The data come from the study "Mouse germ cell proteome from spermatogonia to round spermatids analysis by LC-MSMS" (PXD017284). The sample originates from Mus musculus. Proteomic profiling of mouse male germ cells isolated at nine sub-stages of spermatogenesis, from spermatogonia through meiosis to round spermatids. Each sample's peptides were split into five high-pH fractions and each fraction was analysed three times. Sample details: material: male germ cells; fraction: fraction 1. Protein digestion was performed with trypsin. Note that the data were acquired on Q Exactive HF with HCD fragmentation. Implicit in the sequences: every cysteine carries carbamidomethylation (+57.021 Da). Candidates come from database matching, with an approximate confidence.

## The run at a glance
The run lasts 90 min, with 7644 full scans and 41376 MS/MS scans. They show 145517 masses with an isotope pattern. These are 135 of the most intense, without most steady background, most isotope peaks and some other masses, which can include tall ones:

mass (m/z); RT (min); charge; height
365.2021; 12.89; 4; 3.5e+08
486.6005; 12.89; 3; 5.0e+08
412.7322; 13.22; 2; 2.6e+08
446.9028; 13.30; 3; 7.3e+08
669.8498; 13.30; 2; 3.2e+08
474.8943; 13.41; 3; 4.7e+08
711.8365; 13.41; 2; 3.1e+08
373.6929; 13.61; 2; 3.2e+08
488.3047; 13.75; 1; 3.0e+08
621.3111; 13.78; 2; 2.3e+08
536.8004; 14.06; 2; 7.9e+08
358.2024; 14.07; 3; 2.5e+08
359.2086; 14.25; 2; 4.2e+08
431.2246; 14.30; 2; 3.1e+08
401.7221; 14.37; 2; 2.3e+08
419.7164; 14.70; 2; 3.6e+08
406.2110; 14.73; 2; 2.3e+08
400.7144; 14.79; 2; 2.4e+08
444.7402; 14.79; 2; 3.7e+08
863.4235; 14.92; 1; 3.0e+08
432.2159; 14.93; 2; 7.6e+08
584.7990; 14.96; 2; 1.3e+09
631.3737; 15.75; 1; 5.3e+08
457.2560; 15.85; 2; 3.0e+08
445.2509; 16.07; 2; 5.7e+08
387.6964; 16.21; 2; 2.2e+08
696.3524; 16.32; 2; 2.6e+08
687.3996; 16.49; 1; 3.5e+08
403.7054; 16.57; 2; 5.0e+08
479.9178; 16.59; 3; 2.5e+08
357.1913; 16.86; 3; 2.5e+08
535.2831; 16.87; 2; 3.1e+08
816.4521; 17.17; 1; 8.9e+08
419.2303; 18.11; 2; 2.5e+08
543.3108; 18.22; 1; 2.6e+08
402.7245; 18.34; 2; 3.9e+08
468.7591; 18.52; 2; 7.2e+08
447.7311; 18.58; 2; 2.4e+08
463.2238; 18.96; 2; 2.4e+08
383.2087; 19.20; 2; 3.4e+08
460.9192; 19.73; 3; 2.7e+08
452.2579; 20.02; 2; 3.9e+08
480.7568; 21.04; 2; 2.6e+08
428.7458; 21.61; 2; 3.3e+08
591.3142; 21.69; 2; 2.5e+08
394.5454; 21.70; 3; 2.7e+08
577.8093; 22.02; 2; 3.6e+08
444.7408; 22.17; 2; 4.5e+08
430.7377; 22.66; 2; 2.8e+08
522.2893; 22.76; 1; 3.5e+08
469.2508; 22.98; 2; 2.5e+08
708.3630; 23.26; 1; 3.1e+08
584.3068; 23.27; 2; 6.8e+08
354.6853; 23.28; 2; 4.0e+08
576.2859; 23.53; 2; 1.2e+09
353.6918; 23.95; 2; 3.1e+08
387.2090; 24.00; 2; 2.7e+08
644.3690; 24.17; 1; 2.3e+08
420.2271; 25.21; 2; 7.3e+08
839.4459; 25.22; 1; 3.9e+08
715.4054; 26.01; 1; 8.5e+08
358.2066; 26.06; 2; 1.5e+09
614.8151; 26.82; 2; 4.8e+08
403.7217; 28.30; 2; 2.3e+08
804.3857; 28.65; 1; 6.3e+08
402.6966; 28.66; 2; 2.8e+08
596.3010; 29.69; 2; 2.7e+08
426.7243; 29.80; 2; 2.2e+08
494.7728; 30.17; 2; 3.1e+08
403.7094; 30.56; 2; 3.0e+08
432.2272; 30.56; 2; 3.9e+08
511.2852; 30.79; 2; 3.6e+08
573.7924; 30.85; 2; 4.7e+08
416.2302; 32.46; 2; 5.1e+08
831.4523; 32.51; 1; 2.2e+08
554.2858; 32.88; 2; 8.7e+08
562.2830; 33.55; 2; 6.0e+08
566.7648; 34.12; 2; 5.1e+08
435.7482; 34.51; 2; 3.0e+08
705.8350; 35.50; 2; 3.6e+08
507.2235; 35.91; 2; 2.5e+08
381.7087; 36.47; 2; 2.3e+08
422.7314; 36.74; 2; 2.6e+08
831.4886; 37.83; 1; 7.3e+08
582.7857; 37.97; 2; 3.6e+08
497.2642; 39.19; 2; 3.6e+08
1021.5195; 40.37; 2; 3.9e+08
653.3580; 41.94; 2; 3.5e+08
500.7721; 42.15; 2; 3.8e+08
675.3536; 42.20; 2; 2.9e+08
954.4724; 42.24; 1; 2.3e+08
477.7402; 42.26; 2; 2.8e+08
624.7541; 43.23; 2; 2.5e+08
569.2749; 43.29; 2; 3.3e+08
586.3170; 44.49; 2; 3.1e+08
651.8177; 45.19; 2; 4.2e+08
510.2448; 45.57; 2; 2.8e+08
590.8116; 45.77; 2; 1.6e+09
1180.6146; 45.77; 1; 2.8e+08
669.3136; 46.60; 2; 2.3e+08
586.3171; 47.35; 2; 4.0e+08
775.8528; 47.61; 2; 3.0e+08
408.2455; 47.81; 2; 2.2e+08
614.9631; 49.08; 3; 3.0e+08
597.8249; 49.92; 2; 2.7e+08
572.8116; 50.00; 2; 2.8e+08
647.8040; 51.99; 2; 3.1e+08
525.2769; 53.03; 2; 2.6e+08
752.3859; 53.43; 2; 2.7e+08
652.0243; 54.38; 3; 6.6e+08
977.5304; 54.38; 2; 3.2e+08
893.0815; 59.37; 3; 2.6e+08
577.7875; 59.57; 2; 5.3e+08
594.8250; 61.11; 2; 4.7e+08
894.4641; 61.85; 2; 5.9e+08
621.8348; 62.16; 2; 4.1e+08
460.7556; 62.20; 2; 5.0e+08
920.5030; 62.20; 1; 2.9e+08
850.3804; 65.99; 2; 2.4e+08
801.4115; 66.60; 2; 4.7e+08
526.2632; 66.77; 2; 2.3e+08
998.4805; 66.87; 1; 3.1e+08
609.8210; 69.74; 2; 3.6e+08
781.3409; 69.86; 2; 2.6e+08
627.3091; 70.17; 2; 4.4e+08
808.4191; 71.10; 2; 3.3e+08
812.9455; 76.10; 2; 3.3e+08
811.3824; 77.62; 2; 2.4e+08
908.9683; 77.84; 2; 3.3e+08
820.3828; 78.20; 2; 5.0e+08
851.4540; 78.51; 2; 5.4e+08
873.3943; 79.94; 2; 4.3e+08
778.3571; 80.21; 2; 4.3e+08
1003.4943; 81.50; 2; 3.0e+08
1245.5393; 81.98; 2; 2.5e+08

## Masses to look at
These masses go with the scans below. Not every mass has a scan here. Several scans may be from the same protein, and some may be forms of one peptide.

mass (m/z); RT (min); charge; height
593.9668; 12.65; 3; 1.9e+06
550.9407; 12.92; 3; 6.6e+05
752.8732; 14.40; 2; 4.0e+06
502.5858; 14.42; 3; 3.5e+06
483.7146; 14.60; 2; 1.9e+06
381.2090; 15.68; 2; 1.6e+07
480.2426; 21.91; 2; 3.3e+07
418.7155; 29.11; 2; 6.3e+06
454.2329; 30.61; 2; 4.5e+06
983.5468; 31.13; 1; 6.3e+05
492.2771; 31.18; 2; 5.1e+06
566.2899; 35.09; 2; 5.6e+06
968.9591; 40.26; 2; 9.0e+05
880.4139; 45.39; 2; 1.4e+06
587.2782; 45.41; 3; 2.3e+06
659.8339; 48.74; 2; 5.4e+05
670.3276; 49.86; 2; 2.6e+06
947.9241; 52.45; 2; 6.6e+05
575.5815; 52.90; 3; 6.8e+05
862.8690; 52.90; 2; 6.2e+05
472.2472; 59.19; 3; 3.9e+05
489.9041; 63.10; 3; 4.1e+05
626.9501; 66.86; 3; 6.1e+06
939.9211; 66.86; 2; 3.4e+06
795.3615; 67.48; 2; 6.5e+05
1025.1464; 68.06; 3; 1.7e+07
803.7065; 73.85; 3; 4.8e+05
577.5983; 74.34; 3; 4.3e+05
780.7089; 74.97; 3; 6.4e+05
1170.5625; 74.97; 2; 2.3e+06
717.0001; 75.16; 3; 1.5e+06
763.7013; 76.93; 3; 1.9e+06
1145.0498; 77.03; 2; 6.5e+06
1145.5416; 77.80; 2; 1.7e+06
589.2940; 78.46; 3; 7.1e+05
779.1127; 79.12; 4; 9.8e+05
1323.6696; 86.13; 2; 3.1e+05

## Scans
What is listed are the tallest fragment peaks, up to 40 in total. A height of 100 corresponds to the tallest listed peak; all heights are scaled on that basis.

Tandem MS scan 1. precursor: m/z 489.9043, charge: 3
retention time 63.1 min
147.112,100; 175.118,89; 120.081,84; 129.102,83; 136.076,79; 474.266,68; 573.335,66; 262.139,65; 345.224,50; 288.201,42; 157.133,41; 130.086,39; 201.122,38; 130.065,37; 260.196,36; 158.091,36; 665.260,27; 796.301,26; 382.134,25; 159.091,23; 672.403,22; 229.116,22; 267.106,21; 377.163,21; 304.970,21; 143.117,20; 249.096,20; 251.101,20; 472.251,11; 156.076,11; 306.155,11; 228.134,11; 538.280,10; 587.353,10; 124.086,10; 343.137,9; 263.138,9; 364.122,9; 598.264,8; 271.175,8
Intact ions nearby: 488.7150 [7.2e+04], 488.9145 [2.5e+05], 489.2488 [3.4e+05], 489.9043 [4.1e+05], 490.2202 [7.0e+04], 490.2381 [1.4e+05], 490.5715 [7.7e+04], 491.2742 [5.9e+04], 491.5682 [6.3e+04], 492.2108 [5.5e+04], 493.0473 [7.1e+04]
Likeliest peptide: EDHPWMVVEGIR
Estimated confidence: 98%
Next best: none in contention
Protein: Fibronectin type III and SPRY domain-containing protein 1 (Fsd1, Q7TPM6)
Ions assigned:
158.091: y1-NH3
159.091: imm W
175.118: y1
271.175: y2-NH3
288.201: y2
345.224: y3
364.122: b3-H2O
382.134: b3
474.266: y4
573.335: y5
665.260: b5
672.403: y6
796.301: b6

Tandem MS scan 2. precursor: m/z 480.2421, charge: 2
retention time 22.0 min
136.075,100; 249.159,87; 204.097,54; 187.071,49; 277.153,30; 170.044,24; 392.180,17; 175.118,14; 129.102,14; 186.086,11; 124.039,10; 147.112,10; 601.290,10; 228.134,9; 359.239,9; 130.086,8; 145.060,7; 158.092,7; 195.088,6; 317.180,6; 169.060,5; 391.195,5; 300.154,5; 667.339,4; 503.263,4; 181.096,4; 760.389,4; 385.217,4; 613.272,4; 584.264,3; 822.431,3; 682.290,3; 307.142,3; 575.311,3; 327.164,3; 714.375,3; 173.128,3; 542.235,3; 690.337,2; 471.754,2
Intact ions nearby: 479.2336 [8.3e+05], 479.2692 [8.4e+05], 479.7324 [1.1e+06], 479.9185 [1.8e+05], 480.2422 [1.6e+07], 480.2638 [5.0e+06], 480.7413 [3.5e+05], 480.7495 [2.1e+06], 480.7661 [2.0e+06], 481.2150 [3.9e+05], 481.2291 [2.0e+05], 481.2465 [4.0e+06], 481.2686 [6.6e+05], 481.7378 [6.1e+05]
Likeliest peptide: [Gln->pyro-Glu]-QADPFASLK
Estimated confidence: 90%
Next best: none in contention
Protein: Hippocampus abundant transcript 1 protein (Mfsd14a, P70187) (or a close relative)
Ions assigned:
129.102: y1-H2O
130.086: y1-NH3
147.112: y1
542.235: b5
613.272: b6
682.290: b7-H2O
760.389: y7-NH3

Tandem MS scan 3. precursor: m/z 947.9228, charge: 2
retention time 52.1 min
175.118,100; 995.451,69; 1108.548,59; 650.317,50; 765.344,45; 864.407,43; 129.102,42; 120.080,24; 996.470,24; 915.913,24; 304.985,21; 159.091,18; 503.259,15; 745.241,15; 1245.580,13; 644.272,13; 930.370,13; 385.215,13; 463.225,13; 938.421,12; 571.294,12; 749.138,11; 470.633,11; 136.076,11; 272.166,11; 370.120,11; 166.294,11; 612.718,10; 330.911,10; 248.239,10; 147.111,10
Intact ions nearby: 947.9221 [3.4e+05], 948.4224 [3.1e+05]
Likeliest peptide: VSDNM[Oxidation]SHLMVDFAQER
Estimated confidence: 99%
Next best: none in contention
Protein: Fibronectin type III and SPRY domain-containing protein 1 (Fsd1, Q7TPM6)
Ions assigned:
120.080: imm F
175.118: y1
503.259: y4
650.317: y5
765.344: y6
864.407: y7
915.913: parent-CH4SO 2+
995.451: y8
1108.548: y9
1245.580: y10

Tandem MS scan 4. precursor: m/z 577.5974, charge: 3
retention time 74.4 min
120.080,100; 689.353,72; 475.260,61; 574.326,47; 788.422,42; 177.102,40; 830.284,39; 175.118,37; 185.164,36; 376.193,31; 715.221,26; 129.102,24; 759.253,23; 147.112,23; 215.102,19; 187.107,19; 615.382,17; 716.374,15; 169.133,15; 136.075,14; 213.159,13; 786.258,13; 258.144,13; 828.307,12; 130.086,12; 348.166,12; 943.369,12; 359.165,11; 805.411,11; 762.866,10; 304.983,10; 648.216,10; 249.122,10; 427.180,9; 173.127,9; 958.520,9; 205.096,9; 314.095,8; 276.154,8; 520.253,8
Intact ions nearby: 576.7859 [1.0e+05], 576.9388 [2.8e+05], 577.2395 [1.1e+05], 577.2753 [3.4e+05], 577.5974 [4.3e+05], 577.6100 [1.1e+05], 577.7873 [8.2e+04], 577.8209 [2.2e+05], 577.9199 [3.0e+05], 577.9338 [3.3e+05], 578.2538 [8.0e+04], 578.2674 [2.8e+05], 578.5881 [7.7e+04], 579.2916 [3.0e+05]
Likeliest peptide: GFGTDEQAIVDVVSNR + an aluminium ion in place of three protons (+23.958 Da) (site open)
Estimated confidence: 90%
Next best: none in contention
Protein: Annexin A7 (Anxa7, Q07076)
Ions assigned:
120.080: imm F
175.118: y1
177.102: a2
185.164: internal IV-CO
187.107: internal VS
205.096: b2
213.159: internal IV
215.102: internal VD
359.165: y3-NH3
376.193: y3
475.260: y4
574.326: y5
689.353: y6
759.253: b7
788.422: y7
830.284: b8
943.369: b9

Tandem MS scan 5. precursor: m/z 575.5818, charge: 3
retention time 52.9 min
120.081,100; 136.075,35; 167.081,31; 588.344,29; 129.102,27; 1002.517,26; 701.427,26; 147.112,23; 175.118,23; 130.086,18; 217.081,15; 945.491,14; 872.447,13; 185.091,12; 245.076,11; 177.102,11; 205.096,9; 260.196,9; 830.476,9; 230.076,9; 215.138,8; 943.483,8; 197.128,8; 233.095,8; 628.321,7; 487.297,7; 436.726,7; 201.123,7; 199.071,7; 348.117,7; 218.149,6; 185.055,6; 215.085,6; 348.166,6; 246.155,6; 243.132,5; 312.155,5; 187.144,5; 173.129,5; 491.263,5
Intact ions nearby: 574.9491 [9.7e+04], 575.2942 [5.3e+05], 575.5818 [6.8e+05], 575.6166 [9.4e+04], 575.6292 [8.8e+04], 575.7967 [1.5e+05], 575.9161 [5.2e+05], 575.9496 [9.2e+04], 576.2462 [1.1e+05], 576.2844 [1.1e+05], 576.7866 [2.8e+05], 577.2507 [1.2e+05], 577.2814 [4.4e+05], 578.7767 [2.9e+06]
Likeliest peptide: EMDNYEAPFHCLAK
Estimated confidence: 90%
Next best: none in contention
Protein: Intraflagellar transport protein 27 homolog (Ift27, Q9D0P8)
Ions assigned:
120.081: imm F
129.102: y1-H2O
130.086: y1-NH3
136.075: imm Y
147.112: y1
201.123: y2-NH3
218.149: y2
230.076: internal DN
233.095: a2
348.117: a3
436.726: y7 2+
491.263: y4
628.321: y5
872.447: y7
943.483: y8

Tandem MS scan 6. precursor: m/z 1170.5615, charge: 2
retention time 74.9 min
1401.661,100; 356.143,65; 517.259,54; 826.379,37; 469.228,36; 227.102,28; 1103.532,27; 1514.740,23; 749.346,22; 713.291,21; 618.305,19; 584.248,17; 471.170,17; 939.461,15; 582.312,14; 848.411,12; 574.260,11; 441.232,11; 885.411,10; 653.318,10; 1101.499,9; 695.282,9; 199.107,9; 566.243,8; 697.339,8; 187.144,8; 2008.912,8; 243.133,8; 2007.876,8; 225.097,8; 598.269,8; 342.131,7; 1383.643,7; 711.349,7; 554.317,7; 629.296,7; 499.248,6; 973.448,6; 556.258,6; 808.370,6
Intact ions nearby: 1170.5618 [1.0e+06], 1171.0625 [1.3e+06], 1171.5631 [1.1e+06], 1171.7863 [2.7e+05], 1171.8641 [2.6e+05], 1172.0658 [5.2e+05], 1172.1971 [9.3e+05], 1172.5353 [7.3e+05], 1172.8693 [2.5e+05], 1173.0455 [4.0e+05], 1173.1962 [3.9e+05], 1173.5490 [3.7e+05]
Likeliest peptide: ELDPEEILPSNPSAVMTPGSEK
Estimated confidence: 90%
Next best: none in contention
Protein: Protein KTI12 homolog (Kti12, Q9D1R2)
Ions assigned:
199.107: internal TP
227.102: internal PE
243.133: b2
356.143: internal PEE
469.228: internal PEEI
471.170: internal DPEE
499.248: y5-H2O
517.259: y5
556.258: a5
566.243: b5-H2O
582.312: internal PEEIL
584.248: b5
618.305: y6
695.282: b6-H2O
713.291: b6
749.346: y7
808.370: b7-H2O
826.379: b7
848.411: y8
939.461: b8
1103.532: y11
1383.643: y14-H2O
1401.661: y14
1514.740: y15

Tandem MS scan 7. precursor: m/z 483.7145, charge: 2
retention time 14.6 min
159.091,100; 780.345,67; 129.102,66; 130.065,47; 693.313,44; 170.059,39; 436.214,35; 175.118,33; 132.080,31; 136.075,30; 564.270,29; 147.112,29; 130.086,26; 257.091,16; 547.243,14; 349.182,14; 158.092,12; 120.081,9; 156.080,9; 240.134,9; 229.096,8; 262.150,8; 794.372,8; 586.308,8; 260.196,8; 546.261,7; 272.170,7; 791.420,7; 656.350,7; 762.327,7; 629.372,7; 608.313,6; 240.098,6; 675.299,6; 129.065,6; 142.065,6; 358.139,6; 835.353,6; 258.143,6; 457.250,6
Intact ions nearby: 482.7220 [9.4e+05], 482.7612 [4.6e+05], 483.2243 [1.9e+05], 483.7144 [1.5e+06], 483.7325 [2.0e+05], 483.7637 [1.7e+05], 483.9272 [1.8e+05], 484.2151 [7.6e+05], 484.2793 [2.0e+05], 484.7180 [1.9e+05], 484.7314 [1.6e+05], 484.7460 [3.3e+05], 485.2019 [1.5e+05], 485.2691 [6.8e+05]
Likeliest peptide: WSEQSSSR
Estimated confidence: 99%
Next best: none in contention
Protein: a variant or close relative of ADP-ribosylation factor GTPase-activating protein 3 (Arfgap3, Q9D8S3)
Ions assigned:
158.092: y1-NH3
159.091: imm W
175.118: y1
262.150: y2
349.182: y3
436.214: y4
546.261: y5-H2O
547.243: y5-NH3
564.270: y5
675.299: y6-H2O
693.313: y6
780.345: y7

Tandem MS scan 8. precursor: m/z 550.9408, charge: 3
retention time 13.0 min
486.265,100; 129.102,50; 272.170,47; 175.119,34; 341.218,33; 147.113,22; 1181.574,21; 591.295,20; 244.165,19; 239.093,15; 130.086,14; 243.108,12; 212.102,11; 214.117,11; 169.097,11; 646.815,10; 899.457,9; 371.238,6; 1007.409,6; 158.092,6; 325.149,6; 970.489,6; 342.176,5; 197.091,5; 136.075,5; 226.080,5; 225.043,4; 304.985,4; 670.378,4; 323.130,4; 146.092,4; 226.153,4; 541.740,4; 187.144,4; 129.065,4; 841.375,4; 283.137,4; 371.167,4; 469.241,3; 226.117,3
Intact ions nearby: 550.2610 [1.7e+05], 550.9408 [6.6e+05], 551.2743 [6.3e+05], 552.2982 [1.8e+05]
Likeliest peptide: VNQQPNANDKNSPPK
Estimated confidence: 99%
Next best: none in contention
Protein: Ubiquitin carboxyl-terminal hydrolase 14 (Usp14, Q9JMA1)
Ions assigned:
129.102: y1-H2O
130.086: y1-NH3
147.113: y1
197.091: b2-NH3
214.117: b2
226.153: y2-H2O
244.165: y2
283.137: internal PNA
325.149: b3-NH3
341.218: y3
342.176: b3
371.167: internal NQQ
591.295: y11 2+
670.378: y6
899.457: y8
970.489: y9
1181.574: y11

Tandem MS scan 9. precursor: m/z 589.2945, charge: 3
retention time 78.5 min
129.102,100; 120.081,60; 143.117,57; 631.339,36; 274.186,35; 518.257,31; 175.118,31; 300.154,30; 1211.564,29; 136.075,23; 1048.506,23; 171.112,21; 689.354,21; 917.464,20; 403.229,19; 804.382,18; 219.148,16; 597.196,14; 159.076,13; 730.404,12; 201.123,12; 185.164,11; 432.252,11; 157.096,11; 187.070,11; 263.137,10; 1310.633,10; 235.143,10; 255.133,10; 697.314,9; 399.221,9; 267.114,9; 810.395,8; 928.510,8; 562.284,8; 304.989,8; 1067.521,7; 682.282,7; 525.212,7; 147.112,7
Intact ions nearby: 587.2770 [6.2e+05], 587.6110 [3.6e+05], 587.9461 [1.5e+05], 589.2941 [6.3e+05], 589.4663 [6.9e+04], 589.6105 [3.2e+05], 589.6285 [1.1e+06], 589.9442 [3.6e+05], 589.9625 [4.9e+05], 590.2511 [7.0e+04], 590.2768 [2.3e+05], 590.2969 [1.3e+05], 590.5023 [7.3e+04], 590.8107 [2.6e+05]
Likeliest peptide: none found

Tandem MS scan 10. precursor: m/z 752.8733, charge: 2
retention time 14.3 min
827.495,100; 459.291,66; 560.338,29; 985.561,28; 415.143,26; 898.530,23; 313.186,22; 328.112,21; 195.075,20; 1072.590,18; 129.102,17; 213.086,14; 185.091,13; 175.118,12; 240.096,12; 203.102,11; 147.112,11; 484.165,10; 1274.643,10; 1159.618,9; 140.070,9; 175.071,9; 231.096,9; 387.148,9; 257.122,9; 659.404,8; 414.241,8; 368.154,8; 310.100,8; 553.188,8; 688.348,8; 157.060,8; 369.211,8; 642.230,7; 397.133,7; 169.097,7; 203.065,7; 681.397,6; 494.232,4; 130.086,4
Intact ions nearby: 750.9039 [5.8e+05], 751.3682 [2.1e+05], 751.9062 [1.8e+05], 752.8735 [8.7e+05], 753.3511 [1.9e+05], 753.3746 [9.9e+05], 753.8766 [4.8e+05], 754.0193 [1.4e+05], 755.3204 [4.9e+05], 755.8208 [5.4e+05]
Likeliest peptide: ETDSSSAPAVTPSKK
Estimated confidence: 99%
Next best: none in contention
Protein: Ubiquitin carboxyl-terminal hydrolase 14 (Usp14, Q9JMA1)
Ions assigned:
129.102: y1-H2O
130.086: y1-NH3
147.112: y1
157.060: internal SS-H2O
169.097: internal AP
175.071: internal SS
185.091: internal PS
203.065: internal DS
203.102: a2
213.086: b2-H2O
231.096: b2
313.186: internal PSK
328.112: b3-H2O
369.211: internal PAVT
415.143: b4-H2O
459.291: y4
560.338: y5
659.404: y6
688.348: y14 2+
827.495: y8
898.530: y9
985.561: y10
1072.590: y11
1159.618: y12
1274.643: y13

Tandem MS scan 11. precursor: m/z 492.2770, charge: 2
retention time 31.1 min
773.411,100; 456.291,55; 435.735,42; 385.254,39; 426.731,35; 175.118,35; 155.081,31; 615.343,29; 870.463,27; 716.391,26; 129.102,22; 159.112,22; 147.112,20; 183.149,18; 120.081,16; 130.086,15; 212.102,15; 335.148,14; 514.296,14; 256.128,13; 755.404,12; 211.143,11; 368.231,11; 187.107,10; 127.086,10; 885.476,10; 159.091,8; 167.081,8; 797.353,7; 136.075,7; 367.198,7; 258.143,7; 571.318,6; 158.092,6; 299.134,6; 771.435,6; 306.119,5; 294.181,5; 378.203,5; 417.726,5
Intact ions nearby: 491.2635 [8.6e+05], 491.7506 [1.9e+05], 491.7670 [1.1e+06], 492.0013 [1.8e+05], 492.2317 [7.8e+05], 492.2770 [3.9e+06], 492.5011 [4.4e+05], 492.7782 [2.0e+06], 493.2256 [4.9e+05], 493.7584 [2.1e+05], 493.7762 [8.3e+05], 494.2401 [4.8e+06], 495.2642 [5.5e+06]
Likeliest peptide: LPGTTEPLR
Estimated confidence: 99%
Next best: none in contention
Protein: Protein KTI12 homolog (Kti12, Q9D1R2)
Ions assigned:
127.086: internal PG-CO
155.081: internal PG
158.092: y1-NH3
175.118: y1
183.149: a2
211.143: b2
256.128: internal PGT
368.231: y3-NH3
378.203: y7-H2O 2+
385.254: y3
426.731: y8-H2O 2+
435.735: y8 2+
514.296: y4
615.343: y5
716.391: y6
755.404: y7-H2O
773.411: y7
870.463: y8

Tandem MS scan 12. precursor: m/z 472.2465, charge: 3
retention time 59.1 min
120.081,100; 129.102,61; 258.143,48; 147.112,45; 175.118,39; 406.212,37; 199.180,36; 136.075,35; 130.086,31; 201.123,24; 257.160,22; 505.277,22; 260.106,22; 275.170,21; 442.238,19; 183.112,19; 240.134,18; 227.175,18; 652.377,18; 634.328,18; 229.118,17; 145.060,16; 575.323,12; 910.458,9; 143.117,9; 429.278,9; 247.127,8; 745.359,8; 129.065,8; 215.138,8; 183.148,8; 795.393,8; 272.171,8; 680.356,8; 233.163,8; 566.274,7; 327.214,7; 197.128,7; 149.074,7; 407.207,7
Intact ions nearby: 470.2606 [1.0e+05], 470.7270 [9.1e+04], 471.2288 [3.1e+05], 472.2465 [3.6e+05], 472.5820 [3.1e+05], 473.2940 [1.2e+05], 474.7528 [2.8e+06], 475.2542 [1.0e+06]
Likeliest peptide: DGLRPLEEVMQK
Estimated confidence: 99%
Next best: none in contention
Protein: tRNA-dihydrouridine(20) synthase [NAD(P)+]-like (Dus2, Q9D7B1)
Ions assigned:
129.102: y1-H2O
130.086: y1-NH3
145.060: a2
147.112: y1
257.160: y2-H2O
258.143: a3
275.170: y2
327.214: internal GLR
406.212: y3
442.238: b4
505.277: y4
634.328: y5
652.377: b6
745.359: y6-H2O
910.458: b8

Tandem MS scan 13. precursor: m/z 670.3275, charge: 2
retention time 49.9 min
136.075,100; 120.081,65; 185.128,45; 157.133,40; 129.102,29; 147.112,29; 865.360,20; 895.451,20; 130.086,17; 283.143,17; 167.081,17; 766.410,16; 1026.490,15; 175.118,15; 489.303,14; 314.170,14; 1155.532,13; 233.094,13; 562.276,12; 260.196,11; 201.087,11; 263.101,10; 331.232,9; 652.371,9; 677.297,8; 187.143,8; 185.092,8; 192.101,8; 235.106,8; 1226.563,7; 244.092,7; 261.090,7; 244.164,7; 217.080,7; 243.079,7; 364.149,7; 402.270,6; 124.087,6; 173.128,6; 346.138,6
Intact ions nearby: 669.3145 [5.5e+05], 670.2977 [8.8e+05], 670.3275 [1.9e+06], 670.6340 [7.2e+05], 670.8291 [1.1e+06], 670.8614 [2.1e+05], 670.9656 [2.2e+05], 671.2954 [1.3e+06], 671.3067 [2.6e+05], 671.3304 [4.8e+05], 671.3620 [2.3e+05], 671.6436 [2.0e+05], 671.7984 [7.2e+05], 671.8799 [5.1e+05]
Likeliest peptide: LAEMENYSAALK
Estimated confidence: 99%
Next best: none in contention
Protein: Tonsoku-like protein (Tonsl, Q6NZL6)
Ions assigned:
129.102: y1-H2O
130.086: y1-NH3
136.075: imm Y
147.112: y1
157.133: a2
185.128: b2
201.087: internal AE
233.094: internal EM-CO
243.079: internal EM-H2O
244.092: internal EN
260.196: y2
261.090: internal EM
314.170: b3
331.232: y3
402.270: y4
489.303: y5
652.371: y6
766.410: y7
895.451: y8
1026.490: y9
1155.532: y10
1226.563: y11

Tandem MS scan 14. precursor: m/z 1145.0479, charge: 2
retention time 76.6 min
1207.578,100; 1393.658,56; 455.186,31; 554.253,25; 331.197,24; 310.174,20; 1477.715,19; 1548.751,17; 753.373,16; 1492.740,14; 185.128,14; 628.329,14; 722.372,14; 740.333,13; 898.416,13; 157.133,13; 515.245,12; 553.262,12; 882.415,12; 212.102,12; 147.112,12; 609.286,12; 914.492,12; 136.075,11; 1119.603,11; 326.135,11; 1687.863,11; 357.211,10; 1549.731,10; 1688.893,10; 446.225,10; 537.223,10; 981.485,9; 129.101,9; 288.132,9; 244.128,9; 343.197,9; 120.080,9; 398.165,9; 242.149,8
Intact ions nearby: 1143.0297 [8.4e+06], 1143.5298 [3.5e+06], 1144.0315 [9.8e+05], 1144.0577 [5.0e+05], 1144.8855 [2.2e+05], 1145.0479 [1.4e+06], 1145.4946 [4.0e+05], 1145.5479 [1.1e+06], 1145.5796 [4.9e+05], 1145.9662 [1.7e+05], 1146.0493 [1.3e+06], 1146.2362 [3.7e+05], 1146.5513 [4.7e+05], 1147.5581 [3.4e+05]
Likeliest peptide: ALGTPNNEVWPEVESLQDYK
Estimated confidence: 99%
Next best: none in contention
Protein: Cyclin-dependent kinase 1 (Cdk1, P11440)
Ions assigned:
129.101: y1-H2O
136.075: imm Y
147.112: y1
157.133: a2
185.128: b2
212.102: internal PN
242.149: b3
310.174: y2
343.197: b4
455.186: internal PNNE
553.262: y4
554.253: internal PNNEV
740.333: internal PNNEVW
753.373: y6
882.415: y7
981.485: y8
1207.578: y10
1393.658: y11

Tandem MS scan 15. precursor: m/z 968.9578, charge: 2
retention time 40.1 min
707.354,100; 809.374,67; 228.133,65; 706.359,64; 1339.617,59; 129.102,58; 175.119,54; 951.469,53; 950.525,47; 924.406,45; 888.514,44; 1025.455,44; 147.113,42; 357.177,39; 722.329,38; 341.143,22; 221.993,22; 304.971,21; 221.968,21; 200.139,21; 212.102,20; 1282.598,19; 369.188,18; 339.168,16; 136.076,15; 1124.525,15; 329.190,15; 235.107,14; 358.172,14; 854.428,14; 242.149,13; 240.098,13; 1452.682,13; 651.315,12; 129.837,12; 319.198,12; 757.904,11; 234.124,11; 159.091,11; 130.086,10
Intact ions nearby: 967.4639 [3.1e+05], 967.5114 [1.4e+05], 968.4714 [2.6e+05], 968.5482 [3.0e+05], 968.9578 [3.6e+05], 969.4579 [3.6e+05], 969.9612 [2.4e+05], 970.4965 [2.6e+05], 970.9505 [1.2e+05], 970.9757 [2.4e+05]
Likeliest peptide: NLEQLGGTVTN[Deamidated]SAGSGTSSR
Estimated confidence: 99%
Next best: none in contention
Protein: Syntaxin-binding protein 2 (Stxbp2, Q64324)
Ions assigned:
175.119: y1
200.139: a2
228.133: b2
242.149: internal QL
339.168: b3-H2O
357.177: b3
651.315: y7
722.329: y8
809.374: y9
924.406: y10
1025.455: y11
1124.525: y12
1282.598: y14
1339.617: y15
1452.682: y16

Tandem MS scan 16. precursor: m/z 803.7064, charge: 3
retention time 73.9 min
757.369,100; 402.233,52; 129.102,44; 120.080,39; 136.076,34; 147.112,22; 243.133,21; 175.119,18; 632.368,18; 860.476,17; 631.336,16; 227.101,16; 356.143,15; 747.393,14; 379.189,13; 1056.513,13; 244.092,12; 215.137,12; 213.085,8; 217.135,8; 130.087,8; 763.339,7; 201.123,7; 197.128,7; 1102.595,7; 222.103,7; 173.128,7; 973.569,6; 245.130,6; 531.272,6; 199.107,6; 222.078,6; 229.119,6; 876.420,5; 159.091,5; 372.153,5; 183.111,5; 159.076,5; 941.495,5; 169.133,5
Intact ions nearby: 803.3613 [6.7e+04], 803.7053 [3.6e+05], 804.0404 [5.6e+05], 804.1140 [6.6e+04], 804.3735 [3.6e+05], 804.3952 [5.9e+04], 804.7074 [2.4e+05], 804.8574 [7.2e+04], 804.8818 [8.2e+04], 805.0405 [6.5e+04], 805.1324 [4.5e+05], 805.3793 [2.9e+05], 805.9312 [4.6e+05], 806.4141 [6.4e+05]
Likeliest peptide: MKN[Deamidated]GMTVLMMGSADALPEEPSAK
Estimated confidence: 80%
Next best: something unlisted 20%
Protein: Ubiquitin carboxyl-terminal hydrolase 14 (Usp14, Q9JMA1), if the peptide is right
Ions assigned:
129.102: y1-H2O
130.087: y1-NH3
147.112: y1
201.123: y2-NH3
356.143: internal PEE
379.189: y7 2+
402.233: y4
531.272: y5
757.369: y7
763.339: b7
876.420: b8
941.495: y9
1056.513: y10

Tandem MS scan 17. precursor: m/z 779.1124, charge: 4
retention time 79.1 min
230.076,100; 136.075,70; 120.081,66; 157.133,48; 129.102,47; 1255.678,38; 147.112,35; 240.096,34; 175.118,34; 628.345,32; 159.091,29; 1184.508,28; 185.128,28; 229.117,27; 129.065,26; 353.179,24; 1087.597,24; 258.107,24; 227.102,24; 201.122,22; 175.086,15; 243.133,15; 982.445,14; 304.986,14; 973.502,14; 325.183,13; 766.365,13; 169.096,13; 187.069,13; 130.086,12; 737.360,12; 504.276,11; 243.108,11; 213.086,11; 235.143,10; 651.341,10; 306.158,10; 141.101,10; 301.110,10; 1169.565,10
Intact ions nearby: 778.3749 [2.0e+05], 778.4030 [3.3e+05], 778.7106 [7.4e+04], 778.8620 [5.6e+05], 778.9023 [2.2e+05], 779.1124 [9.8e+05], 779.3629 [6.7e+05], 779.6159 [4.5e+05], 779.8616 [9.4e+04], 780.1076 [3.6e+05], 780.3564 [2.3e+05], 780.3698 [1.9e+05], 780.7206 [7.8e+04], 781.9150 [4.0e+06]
Likeliest peptide: ALESSEELLETANQTLQASDSEDFSQAAK at M+1
Estimated confidence: 90%
Next best: none in contention
Protein: Fibronectin type III and SPRY domain-containing protein 1 (Fsd1, Q7TPM6)
Ions assigned:
120.081: imm F
129.102: y1-H2O
130.086: y1-NH3
147.112: y1
157.133: a2
185.128: b2
201.122: y2-NH3
504.276: y5
651.341: y6
766.365: y7
982.445: y9
1184.508: y11

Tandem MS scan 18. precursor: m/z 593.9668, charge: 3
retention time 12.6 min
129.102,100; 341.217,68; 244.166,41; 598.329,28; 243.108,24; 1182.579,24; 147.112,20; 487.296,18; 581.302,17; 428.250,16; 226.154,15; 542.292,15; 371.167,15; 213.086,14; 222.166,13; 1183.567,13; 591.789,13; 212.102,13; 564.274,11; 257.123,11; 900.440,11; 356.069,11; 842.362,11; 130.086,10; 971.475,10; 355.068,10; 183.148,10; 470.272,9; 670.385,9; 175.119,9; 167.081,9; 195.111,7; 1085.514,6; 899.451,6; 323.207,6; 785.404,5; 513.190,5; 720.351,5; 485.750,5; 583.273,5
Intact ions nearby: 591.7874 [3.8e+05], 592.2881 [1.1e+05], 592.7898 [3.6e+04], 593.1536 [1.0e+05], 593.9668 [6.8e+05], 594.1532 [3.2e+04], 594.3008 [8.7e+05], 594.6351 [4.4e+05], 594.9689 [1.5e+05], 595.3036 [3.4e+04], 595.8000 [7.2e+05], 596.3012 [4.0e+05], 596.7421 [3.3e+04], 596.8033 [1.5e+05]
Against scan 8, this peptide measures about 129.08 Da heavier. Shared peaks include that scan's y1, y2, y3 and y6.
Likeliest peptide: KVNQQPNAN[Deamidated]DKNSPPK
Estimated confidence: 65%
Next best: KVNQQPN[Deamidated]ANDKNSPPK 30%
Same sequence; the site is what is uncertain.
Protein: Ubiquitin carboxyl-terminal hydrolase 14 (Usp14, Q9JMA1)
Ions assigned for the first candidate:
129.102: y1-H2O
130.086: y1-NH3
147.112: y1
195.111: internal PP
212.102: internal PN
226.154: y2-H2O
243.108: internal NQ
244.166: y2
257.123: internal QQ
323.207: y3-H2O
341.217: y3
371.167: internal NQQ
428.250: y4
470.272: b4
513.190: internal PNAN[Deamidated]D
542.292: y5
581.302: b5-NH3
583.273: y11-NH3 2+
591.789: y11 2+
598.329: b5
670.385: y6
720.351: b13 2+
785.404: y7
900.440: y8
971.475: y9
1085.514: y10
1182.579: y11

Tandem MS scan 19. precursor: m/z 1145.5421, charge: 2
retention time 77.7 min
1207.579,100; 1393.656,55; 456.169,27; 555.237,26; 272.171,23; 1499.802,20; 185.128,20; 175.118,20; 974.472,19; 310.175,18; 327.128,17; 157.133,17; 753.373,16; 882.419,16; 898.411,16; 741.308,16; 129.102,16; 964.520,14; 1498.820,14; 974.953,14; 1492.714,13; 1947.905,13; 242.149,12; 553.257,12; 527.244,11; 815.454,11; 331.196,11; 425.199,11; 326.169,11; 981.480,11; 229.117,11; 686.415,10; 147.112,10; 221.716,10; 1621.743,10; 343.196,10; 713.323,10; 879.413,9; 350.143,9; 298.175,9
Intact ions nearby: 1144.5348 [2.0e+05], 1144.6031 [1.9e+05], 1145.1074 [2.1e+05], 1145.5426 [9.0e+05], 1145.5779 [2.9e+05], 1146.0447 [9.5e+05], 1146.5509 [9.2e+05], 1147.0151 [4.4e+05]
Against scan 14, the neutral mass is about 0.99 Da heavier. Shared peaks include scan 14's y1, y2, y4, y6, y7, y8, y10 and y11.
Likeliest peptide: ALGTPN[Deamidated]NEVWPEVESLQDYK
Estimated confidence: 50%
Next best: ALGTPNN[Deamidated]EVWPEVESLQDYK 45%
Same sequence; the site is what is uncertain.
Protein: Cyclin-dependent kinase 1 (Cdk1, P11440)
Ions assigned for the first candidate:
129.102: y1-H2O
147.112: y1
157.133: a2
185.128: b2
229.117: internal EV
242.149: b3
310.175: y2
326.169: internal PEV
327.128: internal PN[Deamidated]N
343.196: b4
425.199: y3
456.169: internal PN[Deamidated]NE
553.257: y4
555.237: internal PN[Deamidated]NEV
753.373: y6
879.413: b9-H2O
882.419: y7
981.480: y8
1207.579: y10
1393.656: y11
1492.714: y12
1621.743: y13
1947.905: y16

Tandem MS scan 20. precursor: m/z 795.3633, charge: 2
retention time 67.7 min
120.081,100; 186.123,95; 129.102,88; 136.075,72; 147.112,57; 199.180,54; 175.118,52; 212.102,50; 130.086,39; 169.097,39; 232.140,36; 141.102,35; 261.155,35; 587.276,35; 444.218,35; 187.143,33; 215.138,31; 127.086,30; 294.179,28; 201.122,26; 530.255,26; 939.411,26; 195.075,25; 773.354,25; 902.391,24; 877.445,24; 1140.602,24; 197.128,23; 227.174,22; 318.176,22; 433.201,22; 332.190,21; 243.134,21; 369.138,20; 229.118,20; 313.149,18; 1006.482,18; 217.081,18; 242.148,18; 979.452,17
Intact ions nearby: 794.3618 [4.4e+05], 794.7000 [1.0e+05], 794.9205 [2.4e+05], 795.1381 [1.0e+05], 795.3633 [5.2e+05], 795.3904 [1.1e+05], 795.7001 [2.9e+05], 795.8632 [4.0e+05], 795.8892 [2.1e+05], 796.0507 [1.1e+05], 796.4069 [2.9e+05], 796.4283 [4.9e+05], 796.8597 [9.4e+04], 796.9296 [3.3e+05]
Likeliest peptide: NPTDFIEWGPN[Deamidated]GNK
Estimated confidence: 95%
Next best: none in contention
Protein: Zinc finger MYM-type protein 5 (Zmym5, Q3U2E2)
Ions assigned:
120.081: imm F
129.102: y1-H2O
130.086: y1-NH3
147.112: y1
195.075: b2-NH3
212.102: b2
261.155: y2
313.149: b3
318.176: y3
433.201: y4
530.255: y5
587.276: y6
773.354: y7
902.391: y8

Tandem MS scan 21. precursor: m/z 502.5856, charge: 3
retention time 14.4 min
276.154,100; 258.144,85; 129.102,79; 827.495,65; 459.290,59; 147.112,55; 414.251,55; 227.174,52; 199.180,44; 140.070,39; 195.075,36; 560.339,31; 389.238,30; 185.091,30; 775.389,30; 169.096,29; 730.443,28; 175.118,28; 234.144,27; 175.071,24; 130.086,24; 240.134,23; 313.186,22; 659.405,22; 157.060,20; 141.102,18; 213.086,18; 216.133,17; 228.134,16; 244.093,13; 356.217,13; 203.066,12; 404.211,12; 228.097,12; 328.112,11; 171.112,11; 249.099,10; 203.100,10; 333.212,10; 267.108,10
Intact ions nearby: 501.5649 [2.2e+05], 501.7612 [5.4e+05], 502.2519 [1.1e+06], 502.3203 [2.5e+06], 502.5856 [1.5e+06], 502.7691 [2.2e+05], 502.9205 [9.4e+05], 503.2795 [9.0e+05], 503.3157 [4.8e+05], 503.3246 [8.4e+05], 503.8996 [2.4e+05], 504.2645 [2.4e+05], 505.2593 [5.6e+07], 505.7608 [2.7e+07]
Likeliest peptide: ETDSSSAPAVTPSKK at M+1
Estimated confidence: 90%
Next best: none in contention
Protein: Ubiquitin carboxyl-terminal hydrolase 14 (Usp14, Q9JMA1)
Ions assigned:
129.102: y1-H2O
130.086: y1-NH3
147.112: y1
203.100: a2
213.086: b2-H2O
240.134: internal APA
313.186: internal PSK
328.112: b3-H2O
414.251: y8 2+
459.290: y4
560.339: y5
659.405: y6
730.443: y7
827.495: y8

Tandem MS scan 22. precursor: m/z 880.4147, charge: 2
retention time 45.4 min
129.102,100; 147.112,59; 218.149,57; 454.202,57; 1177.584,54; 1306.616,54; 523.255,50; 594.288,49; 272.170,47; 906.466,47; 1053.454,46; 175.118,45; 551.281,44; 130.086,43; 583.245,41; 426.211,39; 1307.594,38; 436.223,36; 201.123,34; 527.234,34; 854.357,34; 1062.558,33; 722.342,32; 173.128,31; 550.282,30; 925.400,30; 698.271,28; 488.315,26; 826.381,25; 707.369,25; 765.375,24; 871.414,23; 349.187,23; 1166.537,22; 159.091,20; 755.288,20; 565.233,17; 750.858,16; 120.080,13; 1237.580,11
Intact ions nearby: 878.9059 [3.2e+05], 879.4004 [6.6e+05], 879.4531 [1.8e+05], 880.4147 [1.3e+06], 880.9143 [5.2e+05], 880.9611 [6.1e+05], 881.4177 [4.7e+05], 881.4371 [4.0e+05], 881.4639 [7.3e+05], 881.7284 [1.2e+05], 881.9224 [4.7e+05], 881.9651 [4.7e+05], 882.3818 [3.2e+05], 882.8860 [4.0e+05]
Likeliest peptide: TSAGHEDGVAQLASSMAK
Estimated confidence: 99%
Next best: none in contention
Protein: Maestro heat-like repeat-containing protein family member 1 (Mroh1, E0CZ22)
Ions assigned:
129.102: y1-H2O
130.086: y1-NH3
147.112: y1
201.123: y2-NH3
218.149: y2
349.187: y3
436.223: y4
454.202: b5
523.255: y5
527.234: b11 2+
565.233: b6-H2O
583.245: b6
594.288: y6
698.271: b7
707.369: y7
722.342: y14 2+
750.858: y15 2+
755.288: b8
854.357: b9
871.414: parent-H2O 2+
906.466: y9
925.400: b10
1053.454: b11
1062.558: y11
1166.537: b12
1177.584: y12
1237.580: b13
1306.616: y13
1307.594: b14-NH3

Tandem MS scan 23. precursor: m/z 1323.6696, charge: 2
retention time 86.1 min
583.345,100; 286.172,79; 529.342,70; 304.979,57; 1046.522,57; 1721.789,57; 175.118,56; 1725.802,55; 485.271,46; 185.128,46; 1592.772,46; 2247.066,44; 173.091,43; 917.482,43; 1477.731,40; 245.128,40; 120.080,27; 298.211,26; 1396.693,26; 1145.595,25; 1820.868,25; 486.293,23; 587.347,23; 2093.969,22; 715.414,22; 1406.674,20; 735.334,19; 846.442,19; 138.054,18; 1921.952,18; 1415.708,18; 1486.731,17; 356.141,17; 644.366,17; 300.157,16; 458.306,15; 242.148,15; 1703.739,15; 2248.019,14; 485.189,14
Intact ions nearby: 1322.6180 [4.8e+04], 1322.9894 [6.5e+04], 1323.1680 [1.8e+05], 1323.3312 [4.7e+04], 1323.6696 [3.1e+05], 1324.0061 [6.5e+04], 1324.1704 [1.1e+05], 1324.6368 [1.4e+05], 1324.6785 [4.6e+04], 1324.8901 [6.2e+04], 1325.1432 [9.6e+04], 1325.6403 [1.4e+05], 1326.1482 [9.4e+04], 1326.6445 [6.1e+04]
Likeliest peptide: TALIPEEEYLAGEWLEVDTPLTR at M+1
Estimated confidence: 90%
Next best: none in contention
Protein: Tonsoku-like protein (Tonsl, Q6NZL6)
Ions assigned:
173.091: b2
175.118: y1
242.148: internal LAG
286.172: b3
298.211: internal ALI
356.141: internal PEE
587.347: y5
1415.708: y12
1486.731: y13
2247.066: y19

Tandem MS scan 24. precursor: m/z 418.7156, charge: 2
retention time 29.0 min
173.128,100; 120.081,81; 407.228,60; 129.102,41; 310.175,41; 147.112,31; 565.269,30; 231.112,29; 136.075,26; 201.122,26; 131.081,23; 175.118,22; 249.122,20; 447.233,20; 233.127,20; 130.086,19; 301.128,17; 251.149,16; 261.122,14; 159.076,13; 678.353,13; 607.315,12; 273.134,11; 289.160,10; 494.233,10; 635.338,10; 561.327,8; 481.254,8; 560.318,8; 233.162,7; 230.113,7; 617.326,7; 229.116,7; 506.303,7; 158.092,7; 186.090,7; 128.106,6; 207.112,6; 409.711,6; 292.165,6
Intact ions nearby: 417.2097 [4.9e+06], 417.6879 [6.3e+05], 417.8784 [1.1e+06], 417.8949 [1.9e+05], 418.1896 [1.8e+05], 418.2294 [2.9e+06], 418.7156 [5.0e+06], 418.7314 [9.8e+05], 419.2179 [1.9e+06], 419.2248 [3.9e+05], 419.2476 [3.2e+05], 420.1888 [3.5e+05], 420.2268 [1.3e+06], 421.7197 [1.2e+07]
Likeliest peptide: SALFENR
Estimated confidence: 65%
Next best: something unlisted 35%
Protein: Protein KTI12 homolog (Kti12, Q9D1R2), if the peptide is right
Ions assigned:
120.081: imm F
131.081: a2
158.092: y1-NH3
159.076: b2
175.118: y1
289.160: y2
409.711: parent-H2O 2+
565.269: y4
678.353: y5

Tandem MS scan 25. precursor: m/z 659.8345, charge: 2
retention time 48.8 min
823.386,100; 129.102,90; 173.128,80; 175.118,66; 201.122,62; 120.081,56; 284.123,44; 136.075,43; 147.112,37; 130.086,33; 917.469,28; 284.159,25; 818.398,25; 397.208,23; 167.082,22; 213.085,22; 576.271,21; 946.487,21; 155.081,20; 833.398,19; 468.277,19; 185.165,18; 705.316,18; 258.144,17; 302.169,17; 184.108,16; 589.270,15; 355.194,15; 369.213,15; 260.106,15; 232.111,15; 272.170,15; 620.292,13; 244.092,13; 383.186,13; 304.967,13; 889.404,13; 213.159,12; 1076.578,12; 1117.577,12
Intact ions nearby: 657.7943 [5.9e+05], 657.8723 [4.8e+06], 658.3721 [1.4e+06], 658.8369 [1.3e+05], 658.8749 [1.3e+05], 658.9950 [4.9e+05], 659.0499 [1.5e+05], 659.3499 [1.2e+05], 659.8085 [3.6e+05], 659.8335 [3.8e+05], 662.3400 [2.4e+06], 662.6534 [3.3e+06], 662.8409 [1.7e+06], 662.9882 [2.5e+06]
Likeliest peptide: QMLLNVEAN[Deamidated]SAK
Estimated confidence: 60%
Next best: QMLLN[Deamidated]VEANSAK 5%; something unlisted 35%
Same sequence; the site is what is uncertain.
Protein: Fibronectin type III and SPRY domain-containing protein 1 (Fsd1, Q7TPM6), if the peptide is right
Ions assigned for the first candidate:
129.102: y1-H2O
130.086: y1-NH3
147.112: y1
201.122: y2-NH3
232.111: a2
260.106: b2
620.292: y6
833.398: y8
946.487: y9

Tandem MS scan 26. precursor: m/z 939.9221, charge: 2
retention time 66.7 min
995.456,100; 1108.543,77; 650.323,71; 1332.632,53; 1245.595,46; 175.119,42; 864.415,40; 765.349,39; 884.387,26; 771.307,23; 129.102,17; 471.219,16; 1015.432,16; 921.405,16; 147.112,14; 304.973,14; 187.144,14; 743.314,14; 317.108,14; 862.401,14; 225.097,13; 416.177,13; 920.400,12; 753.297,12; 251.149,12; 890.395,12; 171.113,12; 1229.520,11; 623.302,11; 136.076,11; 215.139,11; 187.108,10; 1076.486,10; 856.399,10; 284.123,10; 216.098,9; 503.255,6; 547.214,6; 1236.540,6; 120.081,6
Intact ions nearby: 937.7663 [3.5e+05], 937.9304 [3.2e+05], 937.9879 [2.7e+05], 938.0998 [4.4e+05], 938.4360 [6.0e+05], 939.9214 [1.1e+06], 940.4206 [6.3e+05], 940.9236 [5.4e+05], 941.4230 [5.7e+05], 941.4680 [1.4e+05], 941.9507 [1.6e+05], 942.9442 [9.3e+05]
Against scan 3, this peptide measures about 16.00 Da lighter. Shared peaks include that scan's y1, y4, y5, y6, y7, y8, y9 and y10.
Likeliest peptide: VSDNMSHLMVDFAQER
Estimated confidence: 99%
Next best: none in contention
Protein: Fibronectin type III and SPRY domain-containing protein 1 (Fsd1, Q7TPM6)
Ions assigned:
120.081: imm F
175.119: y1
187.108: b2
225.097: internal SH
251.149: internal HL
284.123: b3-H2O
317.108: internal SDN
416.177: b4
503.255: y4
547.214: b5
623.302: y10 2+
650.323: y5
743.314: a7
753.297: b7-H2O
765.349: y6
771.307: b7
856.399: a8
864.415: y7
884.387: b8
890.395: y15 2+
995.456: y8
1015.432: b9
1108.543: y9
1229.520: b11
1245.595: y10
1332.632: y11

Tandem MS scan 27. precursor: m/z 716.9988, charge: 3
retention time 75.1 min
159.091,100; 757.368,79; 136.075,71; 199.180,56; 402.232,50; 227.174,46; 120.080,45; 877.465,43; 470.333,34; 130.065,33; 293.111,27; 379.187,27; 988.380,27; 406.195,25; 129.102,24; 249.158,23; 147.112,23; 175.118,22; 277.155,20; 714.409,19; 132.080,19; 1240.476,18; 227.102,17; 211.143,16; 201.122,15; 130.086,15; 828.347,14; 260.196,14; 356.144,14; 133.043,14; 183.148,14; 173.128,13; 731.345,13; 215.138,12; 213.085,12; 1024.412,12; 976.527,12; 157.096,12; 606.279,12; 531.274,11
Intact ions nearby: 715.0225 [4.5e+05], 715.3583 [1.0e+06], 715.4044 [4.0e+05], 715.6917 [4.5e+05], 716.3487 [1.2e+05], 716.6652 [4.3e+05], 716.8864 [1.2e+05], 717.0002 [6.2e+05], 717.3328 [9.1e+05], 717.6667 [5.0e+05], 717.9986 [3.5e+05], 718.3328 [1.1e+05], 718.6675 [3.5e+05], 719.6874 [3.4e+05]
Likeliest peptide: NGMTVLMMGSADALPEEPSAK
Estimated confidence: 60%
Next best: something unlisted 40%
Protein: Ubiquitin carboxyl-terminal hydrolase 14 (Usp14, Q9JMA1), if the peptide is right
Ions assigned:
129.102: y1-H2O
130.086: y1-NH3
147.112: y1
201.122: y2-NH3
356.144: internal PEE
379.187: y7 2+
402.232: y4
531.274: y5
757.368: y7

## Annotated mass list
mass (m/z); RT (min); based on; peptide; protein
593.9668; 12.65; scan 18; KVNQQPNAN[Deamidated]DKNSPPK (site uncertain); Usp14
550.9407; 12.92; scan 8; VNQQPNANDKNSPPK; Usp14
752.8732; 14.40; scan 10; ETDSSSAPAVTPSKK; Usp14
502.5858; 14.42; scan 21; ETDSSSAPAVTPSKK at M+1; Usp14
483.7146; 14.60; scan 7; WSEQSSSR; a variant or close relative of Arfgap3
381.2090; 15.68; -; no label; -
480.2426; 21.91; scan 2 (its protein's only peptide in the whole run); [Gln->pyro-Glu]-QADPFASLK; Mfsd14a (or a close relative) (rests on one peptide)
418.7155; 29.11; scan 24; SALFENR (uncertain); Kti12, if the peptide is right
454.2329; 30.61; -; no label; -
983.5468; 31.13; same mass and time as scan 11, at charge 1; LPGTTEPLR; Kti12
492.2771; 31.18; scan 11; LPGTTEPLR; Kti12
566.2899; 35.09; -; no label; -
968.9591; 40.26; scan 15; NLEQLGGTVTN[Deamidated]SAGSGTSSR; Stxbp2
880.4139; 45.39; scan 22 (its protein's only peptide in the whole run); TSAGHEDGVAQLASSMAK; Mroh1 (rests on one peptide)
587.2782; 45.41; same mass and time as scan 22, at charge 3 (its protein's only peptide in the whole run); TSAGHEDGVAQLASSMAK; Mroh1 (rests on one peptide)
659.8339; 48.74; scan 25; QMLLNVEAN[Deamidated]SAK (uncertain); Fsd1, if the peptide is right
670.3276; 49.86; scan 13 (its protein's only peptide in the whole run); LAEMENYSAALK; Tonsl (rests on one peptide)
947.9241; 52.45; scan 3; VSDNM[Oxidation]SHLMVDFAQER; Fsd1
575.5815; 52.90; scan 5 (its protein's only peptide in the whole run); EMDNYEAPFHCLAK; Ift27 (rests on one peptide)
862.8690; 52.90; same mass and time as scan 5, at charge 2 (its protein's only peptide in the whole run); EMDNYEAPFHCLAK; Ift27 (rests on one peptide)
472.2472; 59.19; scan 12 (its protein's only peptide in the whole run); DGLRPLEEVMQK; Dus2 (rests on one peptide)
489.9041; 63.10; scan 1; EDHPWMVVEGIR; Fsd1
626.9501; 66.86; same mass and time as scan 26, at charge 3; VSDNMSHLMVDFAQER; Fsd1
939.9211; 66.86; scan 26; VSDNMSHLMVDFAQER; Fsd1
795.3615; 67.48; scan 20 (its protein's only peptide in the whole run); NPTDFIEWGPN[Deamidated]GNK; Zmym5 (rests on one peptide)
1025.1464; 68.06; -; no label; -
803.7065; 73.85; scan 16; MKN[Deamidated]GMTVLMMGSADALPEEPSAK (uncertain); Usp14, if the peptide is right
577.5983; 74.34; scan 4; GFGTDEQAIVDVVSNR and an aluminium ion in place of three protons (+23.958 Da), position not fixed by the fragments; Anxa7
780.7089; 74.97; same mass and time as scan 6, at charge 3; ELDPEEILPSNPSAVMTPGSEK; Kti12
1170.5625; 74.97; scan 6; ELDPEEILPSNPSAVMTPGSEK; Kti12
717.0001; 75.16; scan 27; NGMTVLMMGSADALPEEPSAK (uncertain); Usp14, if the peptide is right
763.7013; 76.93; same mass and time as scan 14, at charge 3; ALGTPNNEVWPEVESLQDYK; Cdk1
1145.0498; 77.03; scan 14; ALGTPNNEVWPEVESLQDYK; Cdk1
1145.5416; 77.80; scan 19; ALGTPN[Deamidated]NEVWPEVESLQDYK (site uncertain); Cdk1
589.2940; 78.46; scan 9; no label; -
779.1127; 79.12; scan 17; ALESSEELLETANQTLQASDSEDFSQAAK at M+1; Fsd1
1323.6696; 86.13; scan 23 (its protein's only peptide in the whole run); TALIPEEEYLAGEWLEVDTPLTR at M+1; Tonsl (rests on one peptide)

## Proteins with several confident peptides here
- Scans 1, 3, 17 and 26: 3 peptides of Fibronectin type III and SPRY domain-containing protein 1 (Fsd1, Q7TPM6). These scans cover residues 90-118, 138-153 and 215-226 of its 496 residues. Scan 25 may belong here too.
- Scans 6 and 11: 2 peptides of Protein KTI12 homolog (Kti12, Q9D1R2). These scans cover residues 171-192 and 297-305 of its 351 residues. Scan 24 may belong here too.
- Scans 8, 10, 18 and 21: 3 peptides of Ubiquitin carboxyl-terminal hydrolase 14 (Usp14, Q9JMA1). These scans cover residues 225-239 and 381-396 of its 493 residues. Scans 16 and 27 may belong here too.
- Scans 13 and 23: 2 peptides of Tonsoku-like protein (Tonsl, Q6NZL6). These scans cover residues 77-88 and 822-844 of its 1363 residues.